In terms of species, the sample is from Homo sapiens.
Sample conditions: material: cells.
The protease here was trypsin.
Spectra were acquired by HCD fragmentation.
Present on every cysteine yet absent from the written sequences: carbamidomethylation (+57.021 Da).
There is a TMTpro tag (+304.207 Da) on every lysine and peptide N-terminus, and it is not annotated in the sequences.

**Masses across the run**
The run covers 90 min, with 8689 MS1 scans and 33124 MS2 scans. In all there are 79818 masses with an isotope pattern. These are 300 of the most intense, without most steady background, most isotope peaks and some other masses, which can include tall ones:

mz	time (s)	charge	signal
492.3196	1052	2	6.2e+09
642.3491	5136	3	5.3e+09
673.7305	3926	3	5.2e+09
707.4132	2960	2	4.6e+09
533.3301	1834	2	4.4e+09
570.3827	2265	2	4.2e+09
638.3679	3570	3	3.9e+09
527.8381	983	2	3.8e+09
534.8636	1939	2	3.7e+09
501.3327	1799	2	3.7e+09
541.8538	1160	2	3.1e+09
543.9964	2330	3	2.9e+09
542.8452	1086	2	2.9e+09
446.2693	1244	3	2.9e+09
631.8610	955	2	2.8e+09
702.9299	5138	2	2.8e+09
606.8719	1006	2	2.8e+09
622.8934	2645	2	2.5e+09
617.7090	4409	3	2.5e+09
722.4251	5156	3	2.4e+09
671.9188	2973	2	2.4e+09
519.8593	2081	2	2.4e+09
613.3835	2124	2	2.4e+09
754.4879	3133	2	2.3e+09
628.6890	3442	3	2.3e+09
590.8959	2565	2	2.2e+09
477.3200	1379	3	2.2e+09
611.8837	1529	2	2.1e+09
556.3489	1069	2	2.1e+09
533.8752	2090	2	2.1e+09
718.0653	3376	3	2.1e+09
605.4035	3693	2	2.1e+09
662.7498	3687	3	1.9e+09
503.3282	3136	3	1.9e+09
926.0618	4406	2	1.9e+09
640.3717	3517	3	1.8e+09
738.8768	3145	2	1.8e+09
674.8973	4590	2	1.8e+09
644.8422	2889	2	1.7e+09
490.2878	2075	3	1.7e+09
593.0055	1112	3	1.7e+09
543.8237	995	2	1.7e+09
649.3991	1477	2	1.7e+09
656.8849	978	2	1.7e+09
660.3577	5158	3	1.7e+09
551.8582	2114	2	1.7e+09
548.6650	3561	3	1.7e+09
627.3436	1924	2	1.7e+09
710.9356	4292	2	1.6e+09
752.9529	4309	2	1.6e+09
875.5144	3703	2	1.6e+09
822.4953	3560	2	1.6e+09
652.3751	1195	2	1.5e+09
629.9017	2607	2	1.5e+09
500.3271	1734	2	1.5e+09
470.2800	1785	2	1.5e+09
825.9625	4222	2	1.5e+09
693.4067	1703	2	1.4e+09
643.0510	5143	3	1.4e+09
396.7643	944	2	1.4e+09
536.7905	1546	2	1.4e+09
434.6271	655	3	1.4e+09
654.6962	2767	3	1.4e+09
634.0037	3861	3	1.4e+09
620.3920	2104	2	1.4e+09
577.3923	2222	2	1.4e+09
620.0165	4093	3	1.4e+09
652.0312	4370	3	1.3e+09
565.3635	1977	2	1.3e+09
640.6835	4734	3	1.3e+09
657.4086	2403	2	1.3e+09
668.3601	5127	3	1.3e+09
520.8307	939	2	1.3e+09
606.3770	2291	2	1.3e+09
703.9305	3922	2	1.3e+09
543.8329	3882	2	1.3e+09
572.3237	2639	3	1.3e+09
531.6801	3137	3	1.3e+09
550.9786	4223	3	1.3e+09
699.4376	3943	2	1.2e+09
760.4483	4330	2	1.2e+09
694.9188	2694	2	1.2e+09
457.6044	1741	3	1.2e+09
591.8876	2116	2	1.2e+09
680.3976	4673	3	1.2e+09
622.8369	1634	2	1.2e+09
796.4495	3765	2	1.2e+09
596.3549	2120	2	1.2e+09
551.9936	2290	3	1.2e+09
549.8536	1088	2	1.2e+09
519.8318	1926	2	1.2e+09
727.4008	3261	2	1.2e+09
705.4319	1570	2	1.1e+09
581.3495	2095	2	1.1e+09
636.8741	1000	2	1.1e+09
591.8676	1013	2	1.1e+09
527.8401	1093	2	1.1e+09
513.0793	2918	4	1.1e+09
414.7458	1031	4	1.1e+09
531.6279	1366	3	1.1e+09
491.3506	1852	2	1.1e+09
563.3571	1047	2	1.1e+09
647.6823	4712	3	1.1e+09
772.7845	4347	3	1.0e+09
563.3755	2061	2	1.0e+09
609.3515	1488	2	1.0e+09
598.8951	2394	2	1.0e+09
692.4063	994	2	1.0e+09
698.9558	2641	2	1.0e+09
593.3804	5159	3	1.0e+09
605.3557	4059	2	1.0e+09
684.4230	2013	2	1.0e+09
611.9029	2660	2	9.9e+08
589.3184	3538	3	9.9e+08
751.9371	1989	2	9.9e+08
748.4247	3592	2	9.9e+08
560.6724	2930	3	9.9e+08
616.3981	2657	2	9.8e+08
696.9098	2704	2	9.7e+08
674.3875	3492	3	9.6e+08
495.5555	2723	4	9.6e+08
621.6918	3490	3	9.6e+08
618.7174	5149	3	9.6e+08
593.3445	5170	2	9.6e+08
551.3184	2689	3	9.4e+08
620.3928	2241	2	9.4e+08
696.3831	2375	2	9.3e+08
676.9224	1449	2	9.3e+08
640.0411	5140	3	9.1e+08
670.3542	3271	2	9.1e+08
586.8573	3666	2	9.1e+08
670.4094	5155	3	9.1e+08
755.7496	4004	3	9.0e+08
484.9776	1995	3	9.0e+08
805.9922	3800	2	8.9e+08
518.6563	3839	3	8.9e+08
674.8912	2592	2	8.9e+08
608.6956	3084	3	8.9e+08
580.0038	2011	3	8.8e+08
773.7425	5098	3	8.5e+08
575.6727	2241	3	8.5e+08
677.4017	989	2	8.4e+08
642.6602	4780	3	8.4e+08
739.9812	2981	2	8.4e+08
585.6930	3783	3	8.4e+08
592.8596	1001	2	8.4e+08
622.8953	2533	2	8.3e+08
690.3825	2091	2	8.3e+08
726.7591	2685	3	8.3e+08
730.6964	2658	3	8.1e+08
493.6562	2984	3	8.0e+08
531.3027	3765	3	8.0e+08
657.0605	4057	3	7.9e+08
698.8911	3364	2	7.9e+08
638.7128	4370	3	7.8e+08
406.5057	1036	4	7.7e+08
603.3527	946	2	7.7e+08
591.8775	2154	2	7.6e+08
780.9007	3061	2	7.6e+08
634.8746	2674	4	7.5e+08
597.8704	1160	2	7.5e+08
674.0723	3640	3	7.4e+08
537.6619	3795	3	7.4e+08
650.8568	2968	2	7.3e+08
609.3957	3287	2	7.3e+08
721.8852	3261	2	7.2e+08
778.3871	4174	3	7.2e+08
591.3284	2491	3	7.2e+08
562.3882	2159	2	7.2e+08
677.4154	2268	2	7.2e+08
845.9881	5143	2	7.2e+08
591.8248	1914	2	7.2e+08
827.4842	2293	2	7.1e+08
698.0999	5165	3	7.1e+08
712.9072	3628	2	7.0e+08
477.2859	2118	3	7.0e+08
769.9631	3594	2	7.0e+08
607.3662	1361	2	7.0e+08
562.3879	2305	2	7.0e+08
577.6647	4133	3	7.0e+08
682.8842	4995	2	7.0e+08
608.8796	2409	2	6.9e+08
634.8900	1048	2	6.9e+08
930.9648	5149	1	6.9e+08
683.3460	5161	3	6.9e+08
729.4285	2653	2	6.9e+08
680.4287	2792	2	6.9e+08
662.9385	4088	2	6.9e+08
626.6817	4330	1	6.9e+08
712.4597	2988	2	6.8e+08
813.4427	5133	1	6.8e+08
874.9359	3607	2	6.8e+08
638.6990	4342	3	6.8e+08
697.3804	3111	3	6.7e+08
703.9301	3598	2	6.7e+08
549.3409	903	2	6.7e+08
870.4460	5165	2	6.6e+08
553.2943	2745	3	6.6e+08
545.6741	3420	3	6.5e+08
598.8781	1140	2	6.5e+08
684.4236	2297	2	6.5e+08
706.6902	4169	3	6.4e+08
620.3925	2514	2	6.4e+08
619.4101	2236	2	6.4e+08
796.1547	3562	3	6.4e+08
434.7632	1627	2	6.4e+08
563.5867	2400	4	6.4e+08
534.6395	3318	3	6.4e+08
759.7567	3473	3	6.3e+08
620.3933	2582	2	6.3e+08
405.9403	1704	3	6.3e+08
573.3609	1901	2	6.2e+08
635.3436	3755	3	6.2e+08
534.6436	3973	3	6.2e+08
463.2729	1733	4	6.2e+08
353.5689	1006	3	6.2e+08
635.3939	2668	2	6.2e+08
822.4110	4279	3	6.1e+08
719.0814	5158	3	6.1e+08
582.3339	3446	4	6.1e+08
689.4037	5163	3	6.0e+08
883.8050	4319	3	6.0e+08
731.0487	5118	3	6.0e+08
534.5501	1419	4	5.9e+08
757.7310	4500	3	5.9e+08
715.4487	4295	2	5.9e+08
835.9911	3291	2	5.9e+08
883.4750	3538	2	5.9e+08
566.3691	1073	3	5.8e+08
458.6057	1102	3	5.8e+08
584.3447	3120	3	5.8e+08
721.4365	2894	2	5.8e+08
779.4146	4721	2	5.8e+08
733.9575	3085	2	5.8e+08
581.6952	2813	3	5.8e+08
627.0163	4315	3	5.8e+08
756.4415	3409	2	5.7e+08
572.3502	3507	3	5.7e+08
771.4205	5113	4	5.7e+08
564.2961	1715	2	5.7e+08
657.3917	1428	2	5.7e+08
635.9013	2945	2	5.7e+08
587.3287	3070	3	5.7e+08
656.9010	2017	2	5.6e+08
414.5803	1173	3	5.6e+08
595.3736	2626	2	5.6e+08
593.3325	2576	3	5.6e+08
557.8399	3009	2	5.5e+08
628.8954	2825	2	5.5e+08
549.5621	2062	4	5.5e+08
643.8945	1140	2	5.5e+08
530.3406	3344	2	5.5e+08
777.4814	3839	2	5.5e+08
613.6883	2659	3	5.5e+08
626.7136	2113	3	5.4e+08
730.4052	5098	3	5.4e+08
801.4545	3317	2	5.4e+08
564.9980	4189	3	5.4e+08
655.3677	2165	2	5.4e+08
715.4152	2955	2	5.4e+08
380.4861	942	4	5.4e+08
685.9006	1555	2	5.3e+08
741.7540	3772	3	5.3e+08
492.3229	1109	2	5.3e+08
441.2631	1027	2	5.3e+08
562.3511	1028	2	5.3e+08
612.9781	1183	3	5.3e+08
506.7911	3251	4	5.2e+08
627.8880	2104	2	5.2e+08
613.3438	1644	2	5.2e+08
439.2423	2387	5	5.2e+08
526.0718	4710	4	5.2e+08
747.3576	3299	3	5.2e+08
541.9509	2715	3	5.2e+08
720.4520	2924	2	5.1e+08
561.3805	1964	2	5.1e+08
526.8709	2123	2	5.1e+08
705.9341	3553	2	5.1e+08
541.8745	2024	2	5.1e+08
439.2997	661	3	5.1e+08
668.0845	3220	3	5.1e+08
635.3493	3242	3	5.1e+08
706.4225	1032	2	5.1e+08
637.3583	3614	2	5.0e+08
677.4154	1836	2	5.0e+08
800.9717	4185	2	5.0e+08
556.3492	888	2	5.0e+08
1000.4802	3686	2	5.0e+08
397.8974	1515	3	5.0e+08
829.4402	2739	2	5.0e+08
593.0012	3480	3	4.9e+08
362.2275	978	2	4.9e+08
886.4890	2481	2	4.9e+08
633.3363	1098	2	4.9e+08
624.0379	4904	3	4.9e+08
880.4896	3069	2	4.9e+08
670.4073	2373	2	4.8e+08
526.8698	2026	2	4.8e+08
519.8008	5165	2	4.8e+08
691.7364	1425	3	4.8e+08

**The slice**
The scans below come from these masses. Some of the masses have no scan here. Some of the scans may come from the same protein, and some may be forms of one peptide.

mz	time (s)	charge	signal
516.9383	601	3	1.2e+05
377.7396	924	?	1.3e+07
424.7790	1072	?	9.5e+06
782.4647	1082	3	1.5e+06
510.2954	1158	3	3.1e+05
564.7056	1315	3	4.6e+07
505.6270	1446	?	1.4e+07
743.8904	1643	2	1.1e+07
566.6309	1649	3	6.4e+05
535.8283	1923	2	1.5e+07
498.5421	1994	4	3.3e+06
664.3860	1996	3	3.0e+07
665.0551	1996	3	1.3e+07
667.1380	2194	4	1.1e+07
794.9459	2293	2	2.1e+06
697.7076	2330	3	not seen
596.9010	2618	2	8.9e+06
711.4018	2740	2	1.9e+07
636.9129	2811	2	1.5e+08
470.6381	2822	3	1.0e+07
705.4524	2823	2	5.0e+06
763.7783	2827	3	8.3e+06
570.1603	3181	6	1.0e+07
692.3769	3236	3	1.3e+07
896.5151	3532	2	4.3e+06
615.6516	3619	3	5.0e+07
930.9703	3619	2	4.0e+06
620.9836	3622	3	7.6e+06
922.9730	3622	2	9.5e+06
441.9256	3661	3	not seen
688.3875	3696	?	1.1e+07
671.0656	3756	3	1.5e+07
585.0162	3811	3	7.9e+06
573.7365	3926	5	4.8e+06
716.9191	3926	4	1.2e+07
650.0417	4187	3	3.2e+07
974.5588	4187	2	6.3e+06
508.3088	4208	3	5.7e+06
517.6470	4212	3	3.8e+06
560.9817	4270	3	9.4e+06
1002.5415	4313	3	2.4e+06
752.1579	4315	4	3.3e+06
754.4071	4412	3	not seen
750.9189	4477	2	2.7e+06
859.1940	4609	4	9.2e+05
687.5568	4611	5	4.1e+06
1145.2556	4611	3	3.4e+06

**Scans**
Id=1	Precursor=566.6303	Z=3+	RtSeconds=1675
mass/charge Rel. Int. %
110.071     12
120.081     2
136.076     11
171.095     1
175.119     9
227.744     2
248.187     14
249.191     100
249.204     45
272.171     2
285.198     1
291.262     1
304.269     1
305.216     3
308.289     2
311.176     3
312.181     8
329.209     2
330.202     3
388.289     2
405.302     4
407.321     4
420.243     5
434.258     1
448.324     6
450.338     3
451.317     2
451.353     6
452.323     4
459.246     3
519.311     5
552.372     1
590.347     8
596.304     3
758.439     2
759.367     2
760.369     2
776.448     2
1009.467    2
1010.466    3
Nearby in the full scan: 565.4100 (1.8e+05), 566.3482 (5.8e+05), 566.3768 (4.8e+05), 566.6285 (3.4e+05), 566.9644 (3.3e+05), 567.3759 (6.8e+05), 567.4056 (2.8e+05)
Fragment annotation: 175.119: y1+ +R, 312.181: y2+ +H, 459.246: y3+ +F, 596.304: y4+ +H, 759.367: y5+ +Y, 1009.467: y7+ +SY, 420.243: b1+ +D, 519.311: b2+ +V, 590.347: b3+ +A, 776.448: b5+ +VS, 758.439: b5-H2O+, 110.071: immonium H, 120.081: immonium F, 136.076: immonium Y, 305.216: tag ion
Ranking: {"DVAVSYYHFHR": "secure"}

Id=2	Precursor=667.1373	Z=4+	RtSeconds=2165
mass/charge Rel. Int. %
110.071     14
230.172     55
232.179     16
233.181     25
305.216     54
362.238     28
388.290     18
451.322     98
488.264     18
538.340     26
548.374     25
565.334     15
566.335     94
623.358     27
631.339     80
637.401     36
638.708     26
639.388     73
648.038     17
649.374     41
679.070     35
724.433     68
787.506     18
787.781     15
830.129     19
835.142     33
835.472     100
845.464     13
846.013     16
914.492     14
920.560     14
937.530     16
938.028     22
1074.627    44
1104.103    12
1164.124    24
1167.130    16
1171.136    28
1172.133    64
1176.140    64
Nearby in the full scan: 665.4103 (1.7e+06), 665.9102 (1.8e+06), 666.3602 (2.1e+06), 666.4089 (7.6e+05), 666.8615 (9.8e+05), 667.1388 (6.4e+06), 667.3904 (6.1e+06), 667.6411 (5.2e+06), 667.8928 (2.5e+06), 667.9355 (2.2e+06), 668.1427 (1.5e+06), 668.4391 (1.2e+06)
Fragment annotation: 451.322: y1+ +K, 637.401: y2+ +W, 724.433: y3+ +S, 920.560: y5+ +PV, 1074.627: y7+ +PG, 846.013: y10++ +PSK, 679.070: y13+++ +STR, 362.238: b1+ +G, 631.339: b4+ +PGD, 488.264: b7++ +STR, 648.038: b14+++, 305.216: tag ion
Ranking: {"GPGDSTRPSKPGPVSWK": "secure"}

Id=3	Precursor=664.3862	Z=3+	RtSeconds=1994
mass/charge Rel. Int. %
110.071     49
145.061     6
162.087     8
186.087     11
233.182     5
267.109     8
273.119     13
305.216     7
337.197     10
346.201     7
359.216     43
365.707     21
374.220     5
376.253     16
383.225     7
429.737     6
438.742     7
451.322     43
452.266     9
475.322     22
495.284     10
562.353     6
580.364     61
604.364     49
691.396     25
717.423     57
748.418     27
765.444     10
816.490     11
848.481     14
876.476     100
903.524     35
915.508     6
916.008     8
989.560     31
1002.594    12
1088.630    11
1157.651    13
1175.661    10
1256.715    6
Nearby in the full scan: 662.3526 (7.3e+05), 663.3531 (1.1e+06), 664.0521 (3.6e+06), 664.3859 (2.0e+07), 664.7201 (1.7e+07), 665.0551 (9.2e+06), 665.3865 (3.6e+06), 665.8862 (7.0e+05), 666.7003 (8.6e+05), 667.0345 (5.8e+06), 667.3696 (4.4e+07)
Fragment annotation: 451.322: y1+ +K, 580.364: y2+ +E, 717.423: y3+ +H, 359.216: y3++, 816.490: y4+ +V, 903.524: y5+ +S, 452.266: y5++, 1002.594: y6+ +V, 376.253: b1+ +A, 475.322: b2+ +V, 604.364: b3+ +E, 691.396: b4+ +S, 748.418: b5+ +G, 876.476: b6+ +Q, 989.560: b7+ +L, 1088.630: b8+ +V, 1175.661: b9+ +S, 562.353: y2-H2O+, 1157.651: b9-H2O+, 1256.715: b10-H2O+, 848.481: a6+, 145.061: internal SG, 186.087: internal GQ, 267.109: internal HE, 273.119: internal SGQ, 110.071: immonium H, 305.216: tag ion
Ranking: {"AVESGQLVSVHEK": "secure"}

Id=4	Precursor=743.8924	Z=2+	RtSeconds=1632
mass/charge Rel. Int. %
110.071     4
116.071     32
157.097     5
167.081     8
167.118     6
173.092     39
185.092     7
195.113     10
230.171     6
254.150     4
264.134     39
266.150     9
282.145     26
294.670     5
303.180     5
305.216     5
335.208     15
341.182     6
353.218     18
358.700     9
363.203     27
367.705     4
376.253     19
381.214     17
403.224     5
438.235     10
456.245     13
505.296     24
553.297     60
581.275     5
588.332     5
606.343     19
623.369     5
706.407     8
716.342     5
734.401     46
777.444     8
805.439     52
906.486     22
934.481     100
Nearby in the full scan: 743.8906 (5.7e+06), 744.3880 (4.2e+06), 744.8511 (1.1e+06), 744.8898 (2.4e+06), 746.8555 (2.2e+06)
Fragment annotation: 116.071: y1+ +P, 173.092: y2+ +G, 456.245: y5+ +PSV, 553.297: y6+ +P, 376.253: b1+ +A, 505.296: b2+ +E, 606.343: b3+ +T, 734.401: b4+ +Q, 805.439: b5+ +A, 934.481: b6+ +E, 254.150: y3-H2O+, 341.182: y4-H2O+, 438.235: y5-H2O+, 588.332: b3-H2O+, 706.407: a4+, 777.444: a5+, 906.486: a6+, 157.097: internal VG, 167.081: internal PS-H2O, 167.118: internal PP-CO, 185.092: internal PS, 195.113: internal PP, 264.134: internal PPS-H2O, 282.145: internal PPS, 381.214: internal PPSV, 305.216: tag ion
Ranking: {"AETQAEPPSVGP": "secure"}

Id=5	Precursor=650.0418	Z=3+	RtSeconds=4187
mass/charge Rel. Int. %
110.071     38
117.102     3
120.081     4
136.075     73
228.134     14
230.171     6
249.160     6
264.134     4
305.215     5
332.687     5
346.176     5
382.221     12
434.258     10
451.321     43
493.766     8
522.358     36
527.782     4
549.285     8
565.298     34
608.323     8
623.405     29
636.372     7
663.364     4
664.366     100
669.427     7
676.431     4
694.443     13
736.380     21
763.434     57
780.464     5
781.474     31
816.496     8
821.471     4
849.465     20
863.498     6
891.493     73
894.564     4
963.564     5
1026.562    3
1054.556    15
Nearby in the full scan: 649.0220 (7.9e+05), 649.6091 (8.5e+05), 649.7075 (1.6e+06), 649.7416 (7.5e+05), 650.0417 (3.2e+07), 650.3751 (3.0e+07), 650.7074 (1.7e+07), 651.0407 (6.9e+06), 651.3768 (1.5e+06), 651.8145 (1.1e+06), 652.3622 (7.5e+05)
Fragment annotation: 451.321: y1+ +K, 522.358: y2+ +A, 623.405: y3+ +T, 694.443: y4+ +A, 781.474: y5+ +S, 894.564: y6+ +I, 434.258: b1+ +E, 565.298: b2+ +M, 664.366: b3+ +V, 763.434: b4+ +V, 891.493: b5+ +Q, 1054.556: b6+ +Y, 676.431: y4-H2O+, 636.372: a3+, 863.498: a5+, 1026.562: a6+, 228.134: internal VQ, 136.075: immonium Y, 305.215: tag ion
Ranking: {"EMVVQYISATAK": "secure"}
Probable second peptide in the scan: TSDQIHFFFAK, charge 3, m/z 650.37; its peaks: 608.323: b3+, 669.427: y3+, 736.380: b4+, 816.496: y4+, 849.465: b5+, 963.564: y5+

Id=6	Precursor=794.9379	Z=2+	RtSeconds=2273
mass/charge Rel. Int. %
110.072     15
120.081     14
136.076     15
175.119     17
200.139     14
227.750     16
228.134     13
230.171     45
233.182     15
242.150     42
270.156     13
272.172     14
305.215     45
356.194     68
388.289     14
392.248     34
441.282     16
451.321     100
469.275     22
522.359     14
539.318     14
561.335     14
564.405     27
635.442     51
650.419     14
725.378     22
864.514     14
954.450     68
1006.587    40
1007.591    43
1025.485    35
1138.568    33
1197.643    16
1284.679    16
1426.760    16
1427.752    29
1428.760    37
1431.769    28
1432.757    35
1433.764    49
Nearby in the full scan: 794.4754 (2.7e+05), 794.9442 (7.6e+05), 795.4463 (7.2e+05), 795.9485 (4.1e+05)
Fragment annotation: 451.321: y1+ +K, 564.405: y2+ +L, 635.442: y3+ +A, 864.514: y5+ +ND, 1197.643: y8+ +FGE, 392.248: b1+ +S, 539.318: b2+ +F, 725.378: b4+ +GE, 954.450: b6+ +ND, 1025.485: b7+ +A, 1138.568: b8+ +L, 120.081: immonium F, 305.215: tag ion
Ranking: {"SFGENDALK": "probable"}

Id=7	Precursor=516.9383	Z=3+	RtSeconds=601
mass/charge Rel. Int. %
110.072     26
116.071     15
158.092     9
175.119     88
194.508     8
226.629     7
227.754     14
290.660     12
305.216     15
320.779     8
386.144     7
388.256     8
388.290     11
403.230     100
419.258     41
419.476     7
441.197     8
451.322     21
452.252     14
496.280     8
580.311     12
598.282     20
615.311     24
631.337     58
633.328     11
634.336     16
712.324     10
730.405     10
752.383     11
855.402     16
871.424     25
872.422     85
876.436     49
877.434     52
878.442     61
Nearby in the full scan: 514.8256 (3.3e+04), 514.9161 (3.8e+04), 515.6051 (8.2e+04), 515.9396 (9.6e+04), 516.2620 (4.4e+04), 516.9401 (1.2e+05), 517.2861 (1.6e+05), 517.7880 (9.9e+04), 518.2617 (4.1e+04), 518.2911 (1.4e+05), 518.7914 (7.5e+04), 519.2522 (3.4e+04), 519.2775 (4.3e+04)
Fragment annotation: none made
Ranking: unidentified

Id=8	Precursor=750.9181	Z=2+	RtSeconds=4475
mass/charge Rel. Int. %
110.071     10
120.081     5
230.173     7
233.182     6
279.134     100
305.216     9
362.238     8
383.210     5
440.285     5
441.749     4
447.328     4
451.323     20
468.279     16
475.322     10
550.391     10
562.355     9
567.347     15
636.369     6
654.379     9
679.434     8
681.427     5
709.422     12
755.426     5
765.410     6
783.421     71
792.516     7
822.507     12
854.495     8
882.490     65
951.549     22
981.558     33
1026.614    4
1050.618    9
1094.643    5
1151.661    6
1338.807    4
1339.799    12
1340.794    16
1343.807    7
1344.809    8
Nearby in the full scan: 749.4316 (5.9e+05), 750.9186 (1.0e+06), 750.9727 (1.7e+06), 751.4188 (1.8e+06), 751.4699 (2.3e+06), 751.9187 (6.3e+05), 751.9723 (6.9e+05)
Fragment annotation: 279.134: y2+ +PY, 468.279: b1+ +Y, 567.347: b2+ +V, 654.379: b3+ +S, 783.421: b4+ +E, 882.490: b5+ +V, 981.558: b6+ +V, 1094.643: b7+ +I, 1151.661: b8+ +G, 636.369: b3-H2O+, 765.410: b4-H2O+, 440.285: a1+, 755.426: a4+, 854.495: a5+, 305.216: tag ion
Ranking: {"YVSEVVIGAPY": "secure"}

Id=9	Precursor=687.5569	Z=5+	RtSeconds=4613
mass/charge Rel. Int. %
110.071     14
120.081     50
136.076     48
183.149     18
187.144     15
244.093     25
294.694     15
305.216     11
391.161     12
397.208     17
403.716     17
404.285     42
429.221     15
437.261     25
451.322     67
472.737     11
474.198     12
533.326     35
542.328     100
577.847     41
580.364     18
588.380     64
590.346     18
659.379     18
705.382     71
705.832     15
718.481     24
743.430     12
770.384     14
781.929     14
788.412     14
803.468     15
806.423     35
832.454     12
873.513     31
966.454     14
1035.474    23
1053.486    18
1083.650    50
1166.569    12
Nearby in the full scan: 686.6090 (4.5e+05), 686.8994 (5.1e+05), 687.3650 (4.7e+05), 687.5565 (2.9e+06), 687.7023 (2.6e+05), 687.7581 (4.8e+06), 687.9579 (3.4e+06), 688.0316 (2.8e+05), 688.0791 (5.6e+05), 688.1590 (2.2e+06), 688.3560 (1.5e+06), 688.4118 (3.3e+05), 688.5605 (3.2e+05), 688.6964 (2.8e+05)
Fragment annotation: 451.322: y1+ +K, 588.380: y2+ +H, 294.694: y2++, 873.513: y5+ +GEV, 437.261: y5++, 1083.650: y7+ +PI, 542.328: y7++, 577.847: y8++ +A, 659.379: y9++ +Y, 781.929: y12++ +GST, 832.454: y13++ +T, 404.285: b1+ +V, 533.326: b2+ +E, 590.346: b3+ +G, 705.382: b4+ +D, 806.423: b5+ +T, 966.454: b6+ +C, 1053.486: b7+ +S, 1166.569: b8+ +L, 788.412: b5-H2O+, 1035.474: b7-H2O+, 244.093: internal NE, 391.161: internal NEF, 397.208: internal PIGE, 110.071: immonium H, 120.081: immonium F, 136.076: immonium Y, 305.216: tag ion
Ranking: {"VEGDTCSLNEFTITGSTYAPIGEVHK": "secure"}

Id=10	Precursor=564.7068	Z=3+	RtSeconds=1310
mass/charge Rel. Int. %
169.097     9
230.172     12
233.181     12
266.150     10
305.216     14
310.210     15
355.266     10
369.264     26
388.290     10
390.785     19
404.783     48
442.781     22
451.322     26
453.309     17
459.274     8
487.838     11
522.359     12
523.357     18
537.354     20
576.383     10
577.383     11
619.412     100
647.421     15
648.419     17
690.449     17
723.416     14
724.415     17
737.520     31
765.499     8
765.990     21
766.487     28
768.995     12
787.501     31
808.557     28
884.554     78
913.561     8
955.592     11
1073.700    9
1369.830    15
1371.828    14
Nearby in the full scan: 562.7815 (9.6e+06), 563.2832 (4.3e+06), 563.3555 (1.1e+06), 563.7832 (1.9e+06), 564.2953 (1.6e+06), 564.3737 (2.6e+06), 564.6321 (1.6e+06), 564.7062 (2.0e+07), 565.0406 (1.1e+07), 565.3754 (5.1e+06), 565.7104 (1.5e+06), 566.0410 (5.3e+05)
Fragment annotation: 451.322: y1+ +K, 522.359: y2+ +A, 619.412: y3+ +P, 310.210: y3++, 690.449: y4+ +A, 787.501: y5+ +P, 884.554: y6+ +P, 442.781: y6++, 955.592: y7+ +A, 737.520: b1+ +K, 369.264: b1++, 808.557: b2+ +A, 404.783: b2++, 453.309: b3++ +P, 1073.700: b5+ +PA, 537.354: b5++, 169.097: internal AP, 266.150: internal APP, 305.216: tag ion
Ranking: {"KAPPAPAK": "secure"}

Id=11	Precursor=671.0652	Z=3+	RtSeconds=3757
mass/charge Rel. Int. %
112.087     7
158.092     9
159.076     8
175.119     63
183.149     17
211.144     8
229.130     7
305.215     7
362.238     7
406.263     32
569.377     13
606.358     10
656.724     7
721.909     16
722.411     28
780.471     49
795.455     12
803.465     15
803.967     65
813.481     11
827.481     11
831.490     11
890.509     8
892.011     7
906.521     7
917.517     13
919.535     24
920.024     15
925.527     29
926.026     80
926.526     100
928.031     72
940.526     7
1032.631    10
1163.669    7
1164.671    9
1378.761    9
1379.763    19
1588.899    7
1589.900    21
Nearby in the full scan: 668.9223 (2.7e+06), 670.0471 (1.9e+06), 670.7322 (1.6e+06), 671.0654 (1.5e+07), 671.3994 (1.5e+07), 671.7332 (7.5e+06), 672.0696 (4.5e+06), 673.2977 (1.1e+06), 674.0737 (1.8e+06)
Fragment annotation: 175.119: y1+ +R, 569.377: y5+, 780.471: y7+ +PN, 803.465: y15++, 406.263: b1+ +T, 831.490: b6+, 721.909: b11++, 158.092: y1-NH3+, 229.130: y2-NH3+, 1032.631: y9-NH3+, 1163.669: y10-NH3+, 1378.761: y13-NH3+, 1588.899: y15-NH3+, 813.481: b6-H2O+, 606.358: internal PNPILA, 112.087: immonium R-NH3, 305.215: tag ion, 1164.671: y10-NH3+ isotope
Ranking: {"TPLGSAMLRPNPILAR": "probable"}

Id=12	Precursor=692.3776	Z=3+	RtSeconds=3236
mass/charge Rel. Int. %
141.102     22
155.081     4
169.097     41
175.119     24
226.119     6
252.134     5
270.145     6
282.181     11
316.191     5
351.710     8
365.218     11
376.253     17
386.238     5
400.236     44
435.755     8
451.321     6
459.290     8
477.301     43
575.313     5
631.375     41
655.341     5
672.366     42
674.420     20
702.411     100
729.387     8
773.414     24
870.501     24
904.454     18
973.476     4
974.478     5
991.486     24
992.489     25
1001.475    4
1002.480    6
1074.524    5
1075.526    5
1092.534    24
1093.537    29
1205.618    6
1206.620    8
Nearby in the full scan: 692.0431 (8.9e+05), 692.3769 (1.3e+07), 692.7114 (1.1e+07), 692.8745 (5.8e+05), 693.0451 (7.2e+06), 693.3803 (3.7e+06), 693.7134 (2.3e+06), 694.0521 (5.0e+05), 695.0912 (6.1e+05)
Fragment annotation: 175.119: y1+ +R, 575.313: y5+, 672.366: y6+ +P, 773.414: y7+ +T, 904.454: y8+ +M, 991.486: y9+ +S, 1092.534: y10+ +T, 1205.618: y11+ +L, 376.253: b1+ +A, 477.301: b2+ +T, 631.375: b4+ +PG, 702.411: b5+ +A, 870.501: b7+ +PA, 655.341: y6-NH3+, 973.476: y9-H2O+, 1074.524: y10-H2O+, 459.290: b2-H2O+, 141.102: internal AP-CO, 155.081: internal PG, 169.097: internal AP, 226.119: internal PGA, 252.134: internal PTA-H2O, 270.145: internal PTA, 282.181: internal PAL, 974.478: y9-H2O+ isotope, 992.489: y9+ isotope, 1075.526: y10-H2O+ isotope, 1093.537: y10+ isotope, 1206.620: y11+ isotope
Ranking: {"ATPGAPALTSMTPTAVER": "secure"}

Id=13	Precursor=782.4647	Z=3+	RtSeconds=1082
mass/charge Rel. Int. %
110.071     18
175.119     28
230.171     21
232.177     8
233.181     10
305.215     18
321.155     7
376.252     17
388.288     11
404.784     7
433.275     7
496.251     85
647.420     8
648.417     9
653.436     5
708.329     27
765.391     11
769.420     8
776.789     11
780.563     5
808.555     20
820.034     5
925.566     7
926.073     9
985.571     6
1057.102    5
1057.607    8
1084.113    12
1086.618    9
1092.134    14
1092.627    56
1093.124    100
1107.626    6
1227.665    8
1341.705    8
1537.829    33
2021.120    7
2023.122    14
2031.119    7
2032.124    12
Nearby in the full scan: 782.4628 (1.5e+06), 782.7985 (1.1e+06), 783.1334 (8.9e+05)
Fragment annotation: 175.119: y1+ +R, 496.251: y4+ +SAY, 708.329: y6+ +PD, 1227.665: y8+ +SK, 1341.705: y9+ +N, 1537.829: y11+ +PV, 769.420: y11++, 985.571: y12++ +K, 376.252: b1+ +A, 808.555: b2+ +K, 404.784: b2++, 925.566: b9++, 321.155: y2-NH3+, 780.563: a2+, 776.789: precursor-NH3+++, 305.215: tag ion, 926.073: b9++ isotope
Ranking: {"AKPVNSKPDSAYR": "secure"}

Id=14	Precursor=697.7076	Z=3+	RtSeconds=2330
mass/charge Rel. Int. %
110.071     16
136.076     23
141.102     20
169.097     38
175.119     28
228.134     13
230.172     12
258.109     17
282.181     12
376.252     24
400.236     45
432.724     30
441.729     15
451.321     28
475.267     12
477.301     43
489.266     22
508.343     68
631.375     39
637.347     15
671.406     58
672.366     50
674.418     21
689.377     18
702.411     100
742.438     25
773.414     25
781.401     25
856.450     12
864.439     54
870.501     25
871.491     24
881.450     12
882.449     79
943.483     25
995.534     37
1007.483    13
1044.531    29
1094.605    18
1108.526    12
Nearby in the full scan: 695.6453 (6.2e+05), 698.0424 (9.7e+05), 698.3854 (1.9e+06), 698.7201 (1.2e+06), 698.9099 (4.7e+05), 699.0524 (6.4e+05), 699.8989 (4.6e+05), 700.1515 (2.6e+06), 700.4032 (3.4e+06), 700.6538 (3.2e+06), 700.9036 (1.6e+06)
Against scan 12, this peptide measures about 15.99 Da heavier. Recurring here: scan 12's b1+, b2+, b4+, b5+, b7+, y1+, y6+ and y7+. Moved by the same mass: scan 12's y9+ to 1007.483, y10+ to 1108.526.
Fragment annotation: 175.119: y1+ +R, 672.366: y6+, 773.414: y7+ +T, 1007.483: y9+ +SM[Oxidation], 1108.526: y10+ +T, 376.252: b1+ +A, 477.301: b2+ +T, 631.375: b4+ +PG, 702.411: b5+ +A, 870.501: b7+ +PA, 856.450: y8-CH4SO+, 943.483: y9-CH4SO+, 1044.531: y10-CH4SO+, 674.418: a5+, 282.181: internal PAL
Ranking: {"ATPGAPALTSM[Oxidation]TPTAVER": "secure"}

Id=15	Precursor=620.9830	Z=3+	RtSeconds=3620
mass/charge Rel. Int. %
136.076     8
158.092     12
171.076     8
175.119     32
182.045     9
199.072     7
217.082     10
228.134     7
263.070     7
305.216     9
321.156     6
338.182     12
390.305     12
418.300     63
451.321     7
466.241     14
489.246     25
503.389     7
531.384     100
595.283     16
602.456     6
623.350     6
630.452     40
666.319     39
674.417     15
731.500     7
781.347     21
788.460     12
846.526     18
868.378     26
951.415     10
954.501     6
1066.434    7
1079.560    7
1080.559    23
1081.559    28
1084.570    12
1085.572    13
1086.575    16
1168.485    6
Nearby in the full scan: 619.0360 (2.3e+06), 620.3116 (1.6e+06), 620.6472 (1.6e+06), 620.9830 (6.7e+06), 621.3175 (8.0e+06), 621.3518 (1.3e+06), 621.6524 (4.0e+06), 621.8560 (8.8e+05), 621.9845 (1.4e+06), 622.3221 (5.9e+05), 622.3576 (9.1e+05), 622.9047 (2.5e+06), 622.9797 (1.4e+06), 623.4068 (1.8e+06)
Fragment annotation: 175.119: y1+ +R, 338.182: y2+ +Y, 466.241: y3+ +Q, 595.283: y4+ +E, 666.319: y5+ +A, 781.347: y6+ +D, 868.378: y7+ +S, 418.300: b1+ +L, 531.384: b2+ +L, 630.452: b3+ +V, 731.500: b4+ +T, 846.526: b5+ +D, 158.092: y1-NH3+, 321.156: y2-NH3+, 951.415: y8-CH4SO+, 390.305: a1+, 503.389: a2+, 602.456: a3+, 199.072: internal TD-H2O, 217.082: internal TD, 263.070: internal DM[Oxidation], 136.076: immonium Y, 305.216: tag ion
Ranking: {"LLVTDM[Oxidation]SDAEQYR": "secure"}

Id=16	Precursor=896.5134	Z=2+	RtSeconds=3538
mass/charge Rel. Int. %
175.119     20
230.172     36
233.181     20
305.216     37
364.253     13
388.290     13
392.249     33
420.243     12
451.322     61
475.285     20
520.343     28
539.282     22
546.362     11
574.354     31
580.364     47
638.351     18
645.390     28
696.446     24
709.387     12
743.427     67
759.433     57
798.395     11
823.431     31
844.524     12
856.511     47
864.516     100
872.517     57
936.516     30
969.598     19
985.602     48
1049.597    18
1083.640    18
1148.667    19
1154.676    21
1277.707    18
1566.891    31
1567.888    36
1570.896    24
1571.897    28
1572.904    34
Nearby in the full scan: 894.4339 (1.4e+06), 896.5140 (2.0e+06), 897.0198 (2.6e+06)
Fragment annotation: 451.322: y1+ +K, 580.364: y2+ +E, 743.427: y3+ +Y, 856.511: y4+ +L, 969.598: y5+ +L, 1083.640: y6+ +N, 1154.676: y7+ +A, 392.249: b1+ +S, 539.282: b2+ +M[Oxidation], 638.351: b3+ +V, 709.387: b4+ +A, 823.431: b5+ +N, 936.516: b6+ +L, 1049.597: b7+ +L, 475.285: b2-CH4SO+, 574.354: b3-CH4SO+, 645.390: b4-CH4SO+, 759.433: b5-CH4SO+, 872.517: b6-CH4SO+, 985.602: b7-CH4SO+, 1148.667: b8-CH4SO+, 1277.707: b9-CH4SO+, 364.253: a1+, 864.516: precursor-CH4SO++, 305.216: tag ion
Ranking: {"SM[Oxidation]VANLLYEK": "secure"}

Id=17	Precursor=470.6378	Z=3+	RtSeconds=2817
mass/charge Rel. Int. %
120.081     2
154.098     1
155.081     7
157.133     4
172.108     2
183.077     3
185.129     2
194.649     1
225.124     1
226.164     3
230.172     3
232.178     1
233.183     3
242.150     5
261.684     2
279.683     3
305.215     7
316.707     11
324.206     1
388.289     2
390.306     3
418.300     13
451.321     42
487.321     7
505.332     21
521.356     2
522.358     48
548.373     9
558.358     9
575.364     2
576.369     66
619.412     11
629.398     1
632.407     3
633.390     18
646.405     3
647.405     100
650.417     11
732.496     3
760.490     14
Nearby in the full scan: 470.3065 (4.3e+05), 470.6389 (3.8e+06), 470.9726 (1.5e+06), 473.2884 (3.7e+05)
Fragment annotation: 451.321: y1+ +K, 226.164: y1++, 522.358: y2+ +A, 261.684: y2++, 650.417: y3+ +Q, 418.300: b1+ +L, 505.332: b2+ +S, 576.369: b3+ +A, 647.405: b4+ +A, 760.490: b5+ +L, 632.407: y3-H2O+, 633.390: y3-NH3+, 487.321: b2-H2O+, 558.358: b3-H2O+, 629.398: b4-H2O+, 390.306: a1+, 548.373: a3+, 619.412: a4+, 732.496: a5+, 157.133: internal AL-CO, 185.129: internal AL, 242.150: internal LQ, 305.215: tag ion
Ranking: {"LSAALQAK": "secure"}

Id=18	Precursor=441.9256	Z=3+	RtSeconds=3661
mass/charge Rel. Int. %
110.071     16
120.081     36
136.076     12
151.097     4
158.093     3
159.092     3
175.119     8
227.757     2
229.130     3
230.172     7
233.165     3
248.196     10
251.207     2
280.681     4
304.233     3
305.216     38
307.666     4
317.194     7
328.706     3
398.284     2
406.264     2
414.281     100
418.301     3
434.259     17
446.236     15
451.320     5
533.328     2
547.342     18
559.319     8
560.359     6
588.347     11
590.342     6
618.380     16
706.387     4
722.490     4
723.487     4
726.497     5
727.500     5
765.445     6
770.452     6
Fragment annotation: 175.119: y1+ +R, 317.194: y3+ +AA, 446.236: y4+ +E, 559.319: y5+ +L, 706.387: y6+ +F, 434.259: b1+ +E, 547.342: b2+ +L, 618.380: b3+ +A, 765.445: b4+ +F, 158.093: y1-NH3+, 229.130: y2-NH3+, 406.264: a1+, 120.081: immonium F, 305.216: tag ion
Ranking: {"ELAFLEAAR": "secure"}

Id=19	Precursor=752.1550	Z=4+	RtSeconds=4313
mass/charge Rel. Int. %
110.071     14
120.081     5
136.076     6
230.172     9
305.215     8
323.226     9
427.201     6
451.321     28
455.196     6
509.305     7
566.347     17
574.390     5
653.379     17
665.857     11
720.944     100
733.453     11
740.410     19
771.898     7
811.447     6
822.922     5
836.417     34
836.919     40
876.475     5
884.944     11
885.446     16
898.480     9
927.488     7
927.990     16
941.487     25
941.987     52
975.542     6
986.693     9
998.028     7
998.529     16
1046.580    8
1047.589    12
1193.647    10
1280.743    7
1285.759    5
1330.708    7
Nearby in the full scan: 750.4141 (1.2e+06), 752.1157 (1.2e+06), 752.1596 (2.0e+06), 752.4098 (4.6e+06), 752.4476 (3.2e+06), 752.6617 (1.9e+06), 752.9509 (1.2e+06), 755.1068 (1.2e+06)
Fragment annotation: 451.321: y1+ +K, 566.347: y2+ +D, 653.379: y3+ +S, 740.410: y4+ +S, 811.447: y5+ +A, 898.480: y6+ +S, 876.475: b6+, 975.542: b7+ +V, 1046.580: b8+ +A, 1193.647: b9+ +F, 1330.708: b10+ +H, 665.857: b10++, 771.898: b12++ +PD, 836.417: b13++ +E, 884.944: b14++ +P, 941.487: b15++ +I, 998.028: b16++ +I, 110.071: immonium H, 120.081: immonium F, 305.215: tag ion, 836.919: b13++ isotope, 885.446: b14++ isotope, 941.987: b15++ isotope, 998.529: b16++ isotope
Ranking: {"AGSINEVAFHPDEPIIISASSDK": "secure"}

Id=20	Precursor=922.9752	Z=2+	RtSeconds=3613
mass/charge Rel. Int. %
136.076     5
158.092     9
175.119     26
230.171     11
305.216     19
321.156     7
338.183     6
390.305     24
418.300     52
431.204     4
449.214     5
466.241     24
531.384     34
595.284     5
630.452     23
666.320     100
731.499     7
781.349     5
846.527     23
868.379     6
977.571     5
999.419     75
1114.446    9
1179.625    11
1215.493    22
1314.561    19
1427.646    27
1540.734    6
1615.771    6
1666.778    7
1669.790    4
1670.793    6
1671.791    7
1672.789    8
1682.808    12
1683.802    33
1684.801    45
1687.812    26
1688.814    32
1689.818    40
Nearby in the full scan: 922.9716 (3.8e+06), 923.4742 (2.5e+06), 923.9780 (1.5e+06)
Compared with scan 15, this peptide measures about 15.99 Da lighter. The peaks in common include scan 15's b5+, y1+, y2+, y3+, y4+, y5+, y6+ and y7+.
Fragment annotation: 175.119: y1+ +R, 338.183: y2+ +Y, 466.241: y3+ +Q, 595.284: y4+ +E, 666.320: y5+ +A, 781.349: y6+ +D, 868.379: y7+ +S, 999.419: y8+ +M, 1114.446: y9+ +D, 1215.493: y10+ +T, 1314.561: y11+ +V, 1427.646: y12+ +L, 418.300: b1+ +L, 531.384: b2+ +L, 630.452: b3+ +V, 731.499: b4+ +T, 846.527: b5+ +D, 977.571: b6+ +M, 1179.625: b8+ +SD, 158.092: y1-NH3+, 321.156: y2-NH3+, 449.214: y3-NH3+, 390.305: a1+, 136.076: immonium Y, 305.216: tag ion
Ranking: {"LLVTDMSDAEQYR": "secure"}

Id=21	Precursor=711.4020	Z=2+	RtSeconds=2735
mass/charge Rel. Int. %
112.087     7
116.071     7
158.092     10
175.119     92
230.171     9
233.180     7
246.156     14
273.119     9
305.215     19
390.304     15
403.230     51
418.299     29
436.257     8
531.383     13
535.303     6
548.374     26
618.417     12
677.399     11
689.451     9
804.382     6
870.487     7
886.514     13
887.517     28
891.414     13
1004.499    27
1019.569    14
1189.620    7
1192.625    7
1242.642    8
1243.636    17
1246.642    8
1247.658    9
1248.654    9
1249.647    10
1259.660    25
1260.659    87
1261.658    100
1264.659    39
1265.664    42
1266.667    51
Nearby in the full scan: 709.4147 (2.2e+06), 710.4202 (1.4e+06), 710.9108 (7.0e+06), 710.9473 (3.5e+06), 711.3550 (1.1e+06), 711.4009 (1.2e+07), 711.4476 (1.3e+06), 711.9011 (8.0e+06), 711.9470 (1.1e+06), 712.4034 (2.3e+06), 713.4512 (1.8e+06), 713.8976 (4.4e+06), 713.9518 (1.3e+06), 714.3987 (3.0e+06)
Fragment annotation: 175.119: y1+ +R, 403.230: y3+ +LD, 804.382: y7+, 891.414: y8+ +S, 1004.499: y9+ +L, 418.299: b1+ +I, 531.383: b2+ +L, 618.417: b3+ +S, 689.451: b4+ +A, 1019.569: b7+ +TND, 158.092: y1-NH3+, 273.119: y2-NH3+, 887.517: b6-NH3+, 390.304: a1+, 112.087: immonium R-NH3, 305.215: tag ion
Ranking: {"ILSATNDLDR": "secure"}

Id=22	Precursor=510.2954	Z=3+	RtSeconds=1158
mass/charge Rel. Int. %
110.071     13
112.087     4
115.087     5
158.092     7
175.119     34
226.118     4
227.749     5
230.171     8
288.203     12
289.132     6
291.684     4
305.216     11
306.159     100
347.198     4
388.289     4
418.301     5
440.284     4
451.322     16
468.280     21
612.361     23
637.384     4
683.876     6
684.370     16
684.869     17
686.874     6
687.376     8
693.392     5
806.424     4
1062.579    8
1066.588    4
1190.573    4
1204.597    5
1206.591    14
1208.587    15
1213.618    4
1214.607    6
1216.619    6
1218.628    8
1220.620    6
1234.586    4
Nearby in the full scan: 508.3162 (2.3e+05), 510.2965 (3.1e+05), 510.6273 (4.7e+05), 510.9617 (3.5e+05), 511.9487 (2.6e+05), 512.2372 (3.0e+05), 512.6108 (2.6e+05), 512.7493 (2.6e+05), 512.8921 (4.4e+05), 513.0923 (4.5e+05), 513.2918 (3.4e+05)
Fragment annotation: 175.119: y1+ +R, 306.159: y2+ +M, 418.301: b1+ +I, 612.361: b5++, 158.092: y1-NH3+, 289.132: y2-NH3+, 806.424: internal KEED, 112.087: immonium R-NH3, 305.216: tag ion
Ranking: {"IKEEDMR": "secure"}

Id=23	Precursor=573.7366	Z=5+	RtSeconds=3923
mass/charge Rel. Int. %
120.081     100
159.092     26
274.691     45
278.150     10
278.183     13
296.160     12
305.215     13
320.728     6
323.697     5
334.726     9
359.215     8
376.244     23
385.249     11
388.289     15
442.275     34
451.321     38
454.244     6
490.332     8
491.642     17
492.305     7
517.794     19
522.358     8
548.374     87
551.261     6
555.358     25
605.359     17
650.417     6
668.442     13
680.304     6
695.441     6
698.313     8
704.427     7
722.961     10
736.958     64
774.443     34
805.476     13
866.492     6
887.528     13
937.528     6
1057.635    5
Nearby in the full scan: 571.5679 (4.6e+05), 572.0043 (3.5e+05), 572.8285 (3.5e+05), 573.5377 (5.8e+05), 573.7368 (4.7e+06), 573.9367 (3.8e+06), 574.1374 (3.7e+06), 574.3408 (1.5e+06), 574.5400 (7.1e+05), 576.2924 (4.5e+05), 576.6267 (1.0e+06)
Fragment annotation: 451.321: y1+ +K, 548.374: y2+ +P, 274.691: y2++, 695.441: y3+ +F, 442.275: b1+ +H, 555.358: b2+ +I, 278.183: b2++, 668.442: b3+ +I, 334.726: b3++, 385.249: b4++ +T, 736.958: b8++, 491.642: b8+++, 376.244: b4-H2O++, 278.150: internal PPT-H2O, 296.160: internal PPT, 490.332: internal GK, 605.359: internal DGK, 698.313: internal PPTWSE, 704.427: internal VDGK, 120.081: immonium F, 159.092: immonium W, 305.215: tag ion
Ranking: {"HIITVDGKPPTWSEFPK": "secure"}

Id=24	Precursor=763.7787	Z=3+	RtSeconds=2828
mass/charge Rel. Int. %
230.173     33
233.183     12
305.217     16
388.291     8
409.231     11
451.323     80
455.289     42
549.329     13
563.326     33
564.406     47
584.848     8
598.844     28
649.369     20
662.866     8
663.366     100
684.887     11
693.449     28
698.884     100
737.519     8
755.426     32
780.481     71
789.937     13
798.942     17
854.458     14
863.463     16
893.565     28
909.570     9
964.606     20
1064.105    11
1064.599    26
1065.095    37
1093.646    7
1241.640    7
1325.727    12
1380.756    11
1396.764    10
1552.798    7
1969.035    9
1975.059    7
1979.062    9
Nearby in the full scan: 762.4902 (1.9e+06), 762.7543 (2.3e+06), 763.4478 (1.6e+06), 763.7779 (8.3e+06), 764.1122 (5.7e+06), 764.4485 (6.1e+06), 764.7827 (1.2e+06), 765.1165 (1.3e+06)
Fragment annotation: 451.323: y1+ +K, 564.406: y2+ +I, 693.449: y3+ +E, 780.481: y4+ +S, 893.565: y5+ +L, 964.606: y6+ +A, 1093.646: y7+ +E, 1380.756: y10+ +SEA, 1552.798: y12+ +GD, 737.519: b1+ +K, 909.570: b3+ +GD, 455.289: b3++, 563.326: b5++ +SE, 598.844: b6++ +A, 1325.727: b7+ +E, 663.366: b7++, 1396.764: b8+ +A, 698.884: b8++, 755.426: b9++ +L, 798.942: b10++ +S, 863.463: b11++ +E, 789.937: b10-H2O++, 854.458: b11-H2O++, 305.217: tag ion
Ranking: {"KGDSEAEALSEIK": "secure"}

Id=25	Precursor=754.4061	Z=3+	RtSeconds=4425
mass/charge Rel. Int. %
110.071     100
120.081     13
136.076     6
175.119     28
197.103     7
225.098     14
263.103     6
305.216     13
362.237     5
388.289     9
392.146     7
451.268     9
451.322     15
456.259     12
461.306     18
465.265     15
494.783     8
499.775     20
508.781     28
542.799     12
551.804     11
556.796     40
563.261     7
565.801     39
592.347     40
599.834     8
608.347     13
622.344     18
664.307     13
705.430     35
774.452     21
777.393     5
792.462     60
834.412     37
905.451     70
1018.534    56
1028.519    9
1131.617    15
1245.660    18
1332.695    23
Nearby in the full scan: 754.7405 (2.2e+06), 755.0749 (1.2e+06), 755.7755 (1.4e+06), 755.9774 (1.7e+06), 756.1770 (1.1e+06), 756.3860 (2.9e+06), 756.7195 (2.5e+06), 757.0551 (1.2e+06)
Fragment annotation: 175.119: y1+ +R, 563.261: y5+, 664.307: y6+ +T, 777.393: y7+ +I, 834.412: y8+ +G, 905.451: y9+ +A, 1018.534: y10+ +I, 1131.617: y11+ +I, 1245.660: y12+ +N, 1332.695: y13+ +S, 362.237: b1+ +G, 461.306: b2+ +V, 592.347: b3+ +M, 705.430: b4+ +I, 792.462: b5+ +S, 465.265: b6++ +H, 508.781: b7++ +S, 565.801: b8++ +N, 622.344: b9++ +I, 774.452: b5-H2O+, 456.259: b6-H2O++, 499.775: b7-H2O++, 556.796: b8-H2O++, 197.103: internal SH-CO, 225.098: internal SH, 110.071: immonium H, 305.216: tag ion
Ranking: {"GVMISHSNIIAGITGMAER": "secure"}

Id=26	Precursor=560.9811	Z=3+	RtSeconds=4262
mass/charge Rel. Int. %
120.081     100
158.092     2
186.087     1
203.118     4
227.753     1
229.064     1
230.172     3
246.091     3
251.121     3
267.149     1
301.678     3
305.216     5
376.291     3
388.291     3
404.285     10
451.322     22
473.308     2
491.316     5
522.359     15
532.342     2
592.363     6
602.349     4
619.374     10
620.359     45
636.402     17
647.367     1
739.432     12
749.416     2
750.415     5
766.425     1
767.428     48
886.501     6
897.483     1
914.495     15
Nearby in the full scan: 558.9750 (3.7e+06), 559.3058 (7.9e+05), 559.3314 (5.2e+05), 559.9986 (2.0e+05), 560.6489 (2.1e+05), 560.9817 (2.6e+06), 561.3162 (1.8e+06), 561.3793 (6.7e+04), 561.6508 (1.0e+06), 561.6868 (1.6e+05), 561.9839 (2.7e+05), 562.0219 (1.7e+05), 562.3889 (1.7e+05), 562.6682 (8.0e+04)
Fragment annotation: 451.322: y1+ +K, 522.359: y2+ +A, 636.402: y3+ +N, 404.285: b1+ +V, 491.316: b2+ +S, 620.359: b3+ +E, 767.428: b4+ +F, 914.495: b5+ +F, 619.374: y3-NH3+, 750.415: y4-NH3+, 897.483: y5-NH3+, 473.308: b2-H2O+, 602.349: b3-H2O+, 749.416: b4-H2O+, 376.291: a1+, 592.363: a3+, 739.432: a4+, 886.501: a5+, 158.092: internal NA-CO, 186.087: internal NA, 246.091: internal MN, 120.081: immonium F, 305.216: tag ion
Ranking: {"VSEFFMNAK": "secure"}

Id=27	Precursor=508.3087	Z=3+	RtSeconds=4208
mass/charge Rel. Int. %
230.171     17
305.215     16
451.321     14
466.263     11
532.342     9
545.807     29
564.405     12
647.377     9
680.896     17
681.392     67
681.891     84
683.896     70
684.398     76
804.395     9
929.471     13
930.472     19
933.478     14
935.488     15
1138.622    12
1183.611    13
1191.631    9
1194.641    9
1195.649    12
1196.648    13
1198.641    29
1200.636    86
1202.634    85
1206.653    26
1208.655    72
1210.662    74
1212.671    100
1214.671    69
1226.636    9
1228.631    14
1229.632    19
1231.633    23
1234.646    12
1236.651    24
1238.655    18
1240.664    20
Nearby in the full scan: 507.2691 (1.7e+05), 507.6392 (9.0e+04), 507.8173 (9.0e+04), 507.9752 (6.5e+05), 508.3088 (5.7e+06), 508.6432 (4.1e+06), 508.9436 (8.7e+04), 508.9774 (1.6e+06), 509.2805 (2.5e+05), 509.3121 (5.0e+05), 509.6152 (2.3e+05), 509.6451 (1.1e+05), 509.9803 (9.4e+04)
Fragment annotation: none made
Ranking: no peptide assigned

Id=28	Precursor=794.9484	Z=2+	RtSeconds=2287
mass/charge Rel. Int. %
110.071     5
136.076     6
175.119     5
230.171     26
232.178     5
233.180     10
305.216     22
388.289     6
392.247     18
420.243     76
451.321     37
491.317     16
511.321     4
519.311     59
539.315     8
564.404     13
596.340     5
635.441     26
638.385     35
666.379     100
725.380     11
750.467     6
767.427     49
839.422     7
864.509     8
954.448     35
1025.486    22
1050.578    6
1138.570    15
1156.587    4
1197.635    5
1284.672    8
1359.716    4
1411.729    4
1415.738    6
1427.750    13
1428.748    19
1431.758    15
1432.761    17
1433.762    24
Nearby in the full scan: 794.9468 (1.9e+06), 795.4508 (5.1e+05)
The same precursor as scan 6 and at about the same time. Shared peaks include scan 6's b6+, b7+, b8+, y1+, y2+, y3+, y5+ and y8+.
Fragment annotation: 451.321: y1+ +K, 564.404: y2+ +L, 635.441: y3+ +A, 750.467: y4+ +D, 864.509: y5+ +N, 1050.578: y7+ +GE, 1197.635: y8+ +F, 392.247: b1+ +S, 539.315: b2+ +F, 596.340: b3+ +G, 725.380: b4+ +E, 839.422: b5+ +N, 954.448: b6+ +D, 1025.486: b7+ +A, 1138.570: b8+ +L, 511.321: a2+, 305.216: tag ion
Ranking: {"SFGENDALK": "secure"}

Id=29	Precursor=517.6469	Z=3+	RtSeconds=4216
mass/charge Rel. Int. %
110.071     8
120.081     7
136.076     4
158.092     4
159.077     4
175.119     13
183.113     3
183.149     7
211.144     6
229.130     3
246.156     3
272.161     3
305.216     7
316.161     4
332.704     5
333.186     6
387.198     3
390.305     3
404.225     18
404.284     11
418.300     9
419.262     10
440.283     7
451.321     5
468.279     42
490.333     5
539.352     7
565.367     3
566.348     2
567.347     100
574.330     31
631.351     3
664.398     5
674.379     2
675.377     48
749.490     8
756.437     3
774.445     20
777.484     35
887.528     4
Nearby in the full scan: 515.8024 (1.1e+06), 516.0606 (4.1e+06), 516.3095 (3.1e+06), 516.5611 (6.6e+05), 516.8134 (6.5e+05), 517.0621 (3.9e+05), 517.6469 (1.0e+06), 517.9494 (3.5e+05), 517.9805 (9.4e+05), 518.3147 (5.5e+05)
Fragment annotation: 175.119: y1+ +R, 246.156: y2+ +A, 333.186: y3+ +S, 404.225: y4+ +A, 574.330: y6+ +GL, 675.377: y7+ +T, 774.445: y8+ +V, 887.528: y9+ +L, 468.279: b1+ +Y, 567.347: b2+ +V, 664.398: b3+ +P, 777.484: b4+ +L, 158.092: y1-NH3+, 229.130: y2-NH3+, 316.161: y3-NH3+, 387.198: y4-NH3+, 756.437: y8-H2O+, 440.283: a1+, 539.352: a2+, 749.490: a4+, 159.077: internal TG, 183.149: internal PL-CO, 211.144: internal PL, 272.161: internal TGL, 136.076: immonium Y, 305.216: tag ion
Ranking: {"YVPLVTGLASAR": "secure"}

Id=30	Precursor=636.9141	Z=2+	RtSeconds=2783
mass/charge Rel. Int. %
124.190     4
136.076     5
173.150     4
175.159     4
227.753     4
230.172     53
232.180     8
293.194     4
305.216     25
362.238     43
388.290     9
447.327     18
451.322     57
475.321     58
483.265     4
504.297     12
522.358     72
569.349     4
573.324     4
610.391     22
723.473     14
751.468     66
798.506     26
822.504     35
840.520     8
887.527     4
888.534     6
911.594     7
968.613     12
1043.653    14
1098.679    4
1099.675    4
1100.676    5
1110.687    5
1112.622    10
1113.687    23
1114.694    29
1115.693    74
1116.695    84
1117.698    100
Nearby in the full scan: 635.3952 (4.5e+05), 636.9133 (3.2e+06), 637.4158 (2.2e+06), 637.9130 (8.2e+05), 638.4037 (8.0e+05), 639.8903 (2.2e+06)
Fragment annotation: none made
Ranking: no reliable match

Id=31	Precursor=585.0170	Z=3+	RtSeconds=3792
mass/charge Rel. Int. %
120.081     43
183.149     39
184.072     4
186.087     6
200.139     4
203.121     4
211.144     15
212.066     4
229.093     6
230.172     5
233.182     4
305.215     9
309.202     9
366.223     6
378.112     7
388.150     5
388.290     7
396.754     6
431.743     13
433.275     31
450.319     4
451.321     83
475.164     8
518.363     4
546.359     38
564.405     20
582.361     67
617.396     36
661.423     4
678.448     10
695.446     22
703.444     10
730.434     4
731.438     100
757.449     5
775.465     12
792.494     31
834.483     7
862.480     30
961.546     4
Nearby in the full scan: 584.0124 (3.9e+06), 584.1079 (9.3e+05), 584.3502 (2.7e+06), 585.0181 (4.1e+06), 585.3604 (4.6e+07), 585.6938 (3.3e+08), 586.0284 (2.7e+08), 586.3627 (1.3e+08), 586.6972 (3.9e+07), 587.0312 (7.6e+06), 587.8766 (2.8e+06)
Fragment annotation: 451.321: y1+ +K, 564.405: y2+ +L, 678.448: y3+ +N, 792.494: y4+ +N, 396.754: y4++, 433.275: b1+ +Q, 546.359: b2+ +L, 617.396: b3+ +A, 731.438: b4+ +N, 862.480: b5+ +M, 961.546: b6+ +V, 661.423: y3-NH3+, 775.465: y4-NH3+, 518.363: a2+, 703.444: a4+, 834.483: a5+, 186.087: internal AN, 229.093: internal NN, 305.215: tag ion
Ranking: {"QLANMVNNLK": "secure"}

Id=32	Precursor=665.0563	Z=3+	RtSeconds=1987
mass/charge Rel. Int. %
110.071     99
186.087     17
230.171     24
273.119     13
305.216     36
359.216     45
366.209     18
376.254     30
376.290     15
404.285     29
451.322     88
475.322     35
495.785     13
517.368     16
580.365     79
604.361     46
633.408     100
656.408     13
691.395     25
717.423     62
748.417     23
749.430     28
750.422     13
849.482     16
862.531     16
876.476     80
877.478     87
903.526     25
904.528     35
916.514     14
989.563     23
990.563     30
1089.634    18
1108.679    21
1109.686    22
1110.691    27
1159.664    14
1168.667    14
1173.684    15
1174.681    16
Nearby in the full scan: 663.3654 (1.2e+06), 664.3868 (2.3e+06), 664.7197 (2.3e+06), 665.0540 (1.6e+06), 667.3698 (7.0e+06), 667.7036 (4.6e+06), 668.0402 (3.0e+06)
Fragment annotation: 451.322: y1+ +K, 580.365: y2+ +E, 717.423: y3+ +H, 359.216: y3++, 903.526: y5+ +SV, 376.254: b1+ +A, 475.322: b2+ +V, 604.361: b3+ +E, 691.395: b4+ +S, 748.417: b5+ +G, 876.476: b6+ +Q, 989.563: b7+ +L, 186.087: internal GQ, 273.119: internal SGQ, 110.071: immonium H, 305.216: tag ion, 877.478: b6+ isotope, 904.528: y5+ isotope, 990.563: b7+ isotope
Ranking: {"AVESGQLVSVHEK isolated at M+2": "secure"}

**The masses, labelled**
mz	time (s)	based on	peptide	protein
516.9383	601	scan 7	unlabelled	-
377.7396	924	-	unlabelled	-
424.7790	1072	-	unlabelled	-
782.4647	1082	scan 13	AKPVNSKPDSAYR	ACSL3
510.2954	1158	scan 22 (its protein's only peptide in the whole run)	IKEEDMR	USP32 (rests on one peptide)
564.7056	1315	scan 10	KAPPAPAK	ZNF622
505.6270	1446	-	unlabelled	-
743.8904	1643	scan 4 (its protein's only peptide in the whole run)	AETQAEPPSVGP	COG8 (rests on one peptide)
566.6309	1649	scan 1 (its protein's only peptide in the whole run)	DVAVSYYHFHR	SULT1A3 (rests on one peptide)
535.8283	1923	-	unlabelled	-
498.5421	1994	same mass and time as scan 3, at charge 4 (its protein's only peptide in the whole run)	AVESGQLVSVHEK	UTP23 (rests on one peptide)
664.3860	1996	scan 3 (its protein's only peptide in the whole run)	AVESGQLVSVHEK	UTP23 (rests on one peptide)
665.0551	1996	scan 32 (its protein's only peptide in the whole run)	AVESGQLVSVHEK isolated at M+2	UTP23 (rests on one peptide)
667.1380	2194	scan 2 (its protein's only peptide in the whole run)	GPGDSTRPSKPGPVSWK	SCO1 (rests on one peptide)
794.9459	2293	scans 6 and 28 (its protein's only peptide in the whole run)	SFGENDALK	RLIM (rests on one peptide)
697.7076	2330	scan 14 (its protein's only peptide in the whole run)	ATPGAPALTSM[Oxidation]TPTAVER	HIRA (rests on one peptide)
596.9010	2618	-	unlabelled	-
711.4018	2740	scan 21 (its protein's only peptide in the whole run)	ILSATNDLDR	MED16 (rests on one peptide)
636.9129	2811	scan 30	unlabelled	-
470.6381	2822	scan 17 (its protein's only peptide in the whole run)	LSAALQAK	SKI (rests on one peptide)
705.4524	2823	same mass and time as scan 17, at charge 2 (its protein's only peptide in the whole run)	LSAALQAK	SKI (rests on one peptide)
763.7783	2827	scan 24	KGDSEAEALSEIK	FKBP15
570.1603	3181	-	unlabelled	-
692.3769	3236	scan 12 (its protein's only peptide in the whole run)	ATPGAPALTSMTPTAVER	HIRA (rests on one peptide)
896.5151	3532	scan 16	SM[Oxidation]VANLLYEK	PSMB3
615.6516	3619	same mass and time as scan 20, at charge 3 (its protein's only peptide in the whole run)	LLVTDMSDAEQYR	HAT1 (rests on one peptide)
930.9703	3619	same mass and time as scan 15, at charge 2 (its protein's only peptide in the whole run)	LLVTDM[Oxidation]SDAEQYR	HAT1 (rests on one peptide)
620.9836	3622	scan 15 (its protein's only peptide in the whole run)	LLVTDM[Oxidation]SDAEQYR	HAT1 (rests on one peptide)
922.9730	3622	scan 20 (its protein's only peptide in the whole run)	LLVTDMSDAEQYR	HAT1 (rests on one peptide)
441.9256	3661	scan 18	ELAFLEAAR	PCYT2
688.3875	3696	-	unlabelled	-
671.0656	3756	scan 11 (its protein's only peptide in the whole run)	TPLGSAMLRPNPILAR	NFKBIB (rests on one peptide)
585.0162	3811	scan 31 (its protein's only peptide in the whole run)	QLANMVNNLK	TRIM21 (rests on one peptide)
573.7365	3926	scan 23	HIITVDGKPPTWSEFPK	ACSL3
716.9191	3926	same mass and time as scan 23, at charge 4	HIITVDGKPPTWSEFPK	ACSL3
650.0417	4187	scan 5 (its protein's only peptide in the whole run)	EMVVQYISATAK	DIAPH2 (rests on one peptide)
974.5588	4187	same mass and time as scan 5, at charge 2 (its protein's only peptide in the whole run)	EMVVQYISATAK	DIAPH2 (rests on one peptide)
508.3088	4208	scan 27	unlabelled	-
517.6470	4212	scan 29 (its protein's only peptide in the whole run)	YVPLVTGLASAR	FBXO38 (rests on one peptide)
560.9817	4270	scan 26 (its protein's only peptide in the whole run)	VSEFFMNAK	ING3 (rests on one peptide)
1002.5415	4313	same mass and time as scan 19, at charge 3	AGSINEVAFHPDEPIIISASSDK	SNRNP40
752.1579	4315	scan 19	AGSINEVAFHPDEPIIISASSDK	SNRNP40
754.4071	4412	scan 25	GVMISHSNIIAGITGMAER	ACSL3
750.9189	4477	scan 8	YVSEVVIGAPY	PCYT2
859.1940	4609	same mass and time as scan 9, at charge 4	VEGDTCSLNEFTITGSTYAPIGEVHK	ATP2A2
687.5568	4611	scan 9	VEGDTCSLNEFTITGSTYAPIGEVHK	ATP2A2
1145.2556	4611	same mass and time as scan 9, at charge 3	VEGDTCSLNEFTITGSTYAPIGEVHK	ATP2A2

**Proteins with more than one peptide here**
- Scans 8 and 18: 2 peptides of Ethanolamine-phosphate cytidylyltransferase (PCYT2, Q99447). These scans cover residues 280-290 and 367-375 of its 389 residues.
- Scans 13, 23 and 25: 3 peptides of Fatty acid CoA ligase Acsl3 (ACSL3, O95573). These scans cover residues 57-69, 233-249 and 296-314 of its 720 residues.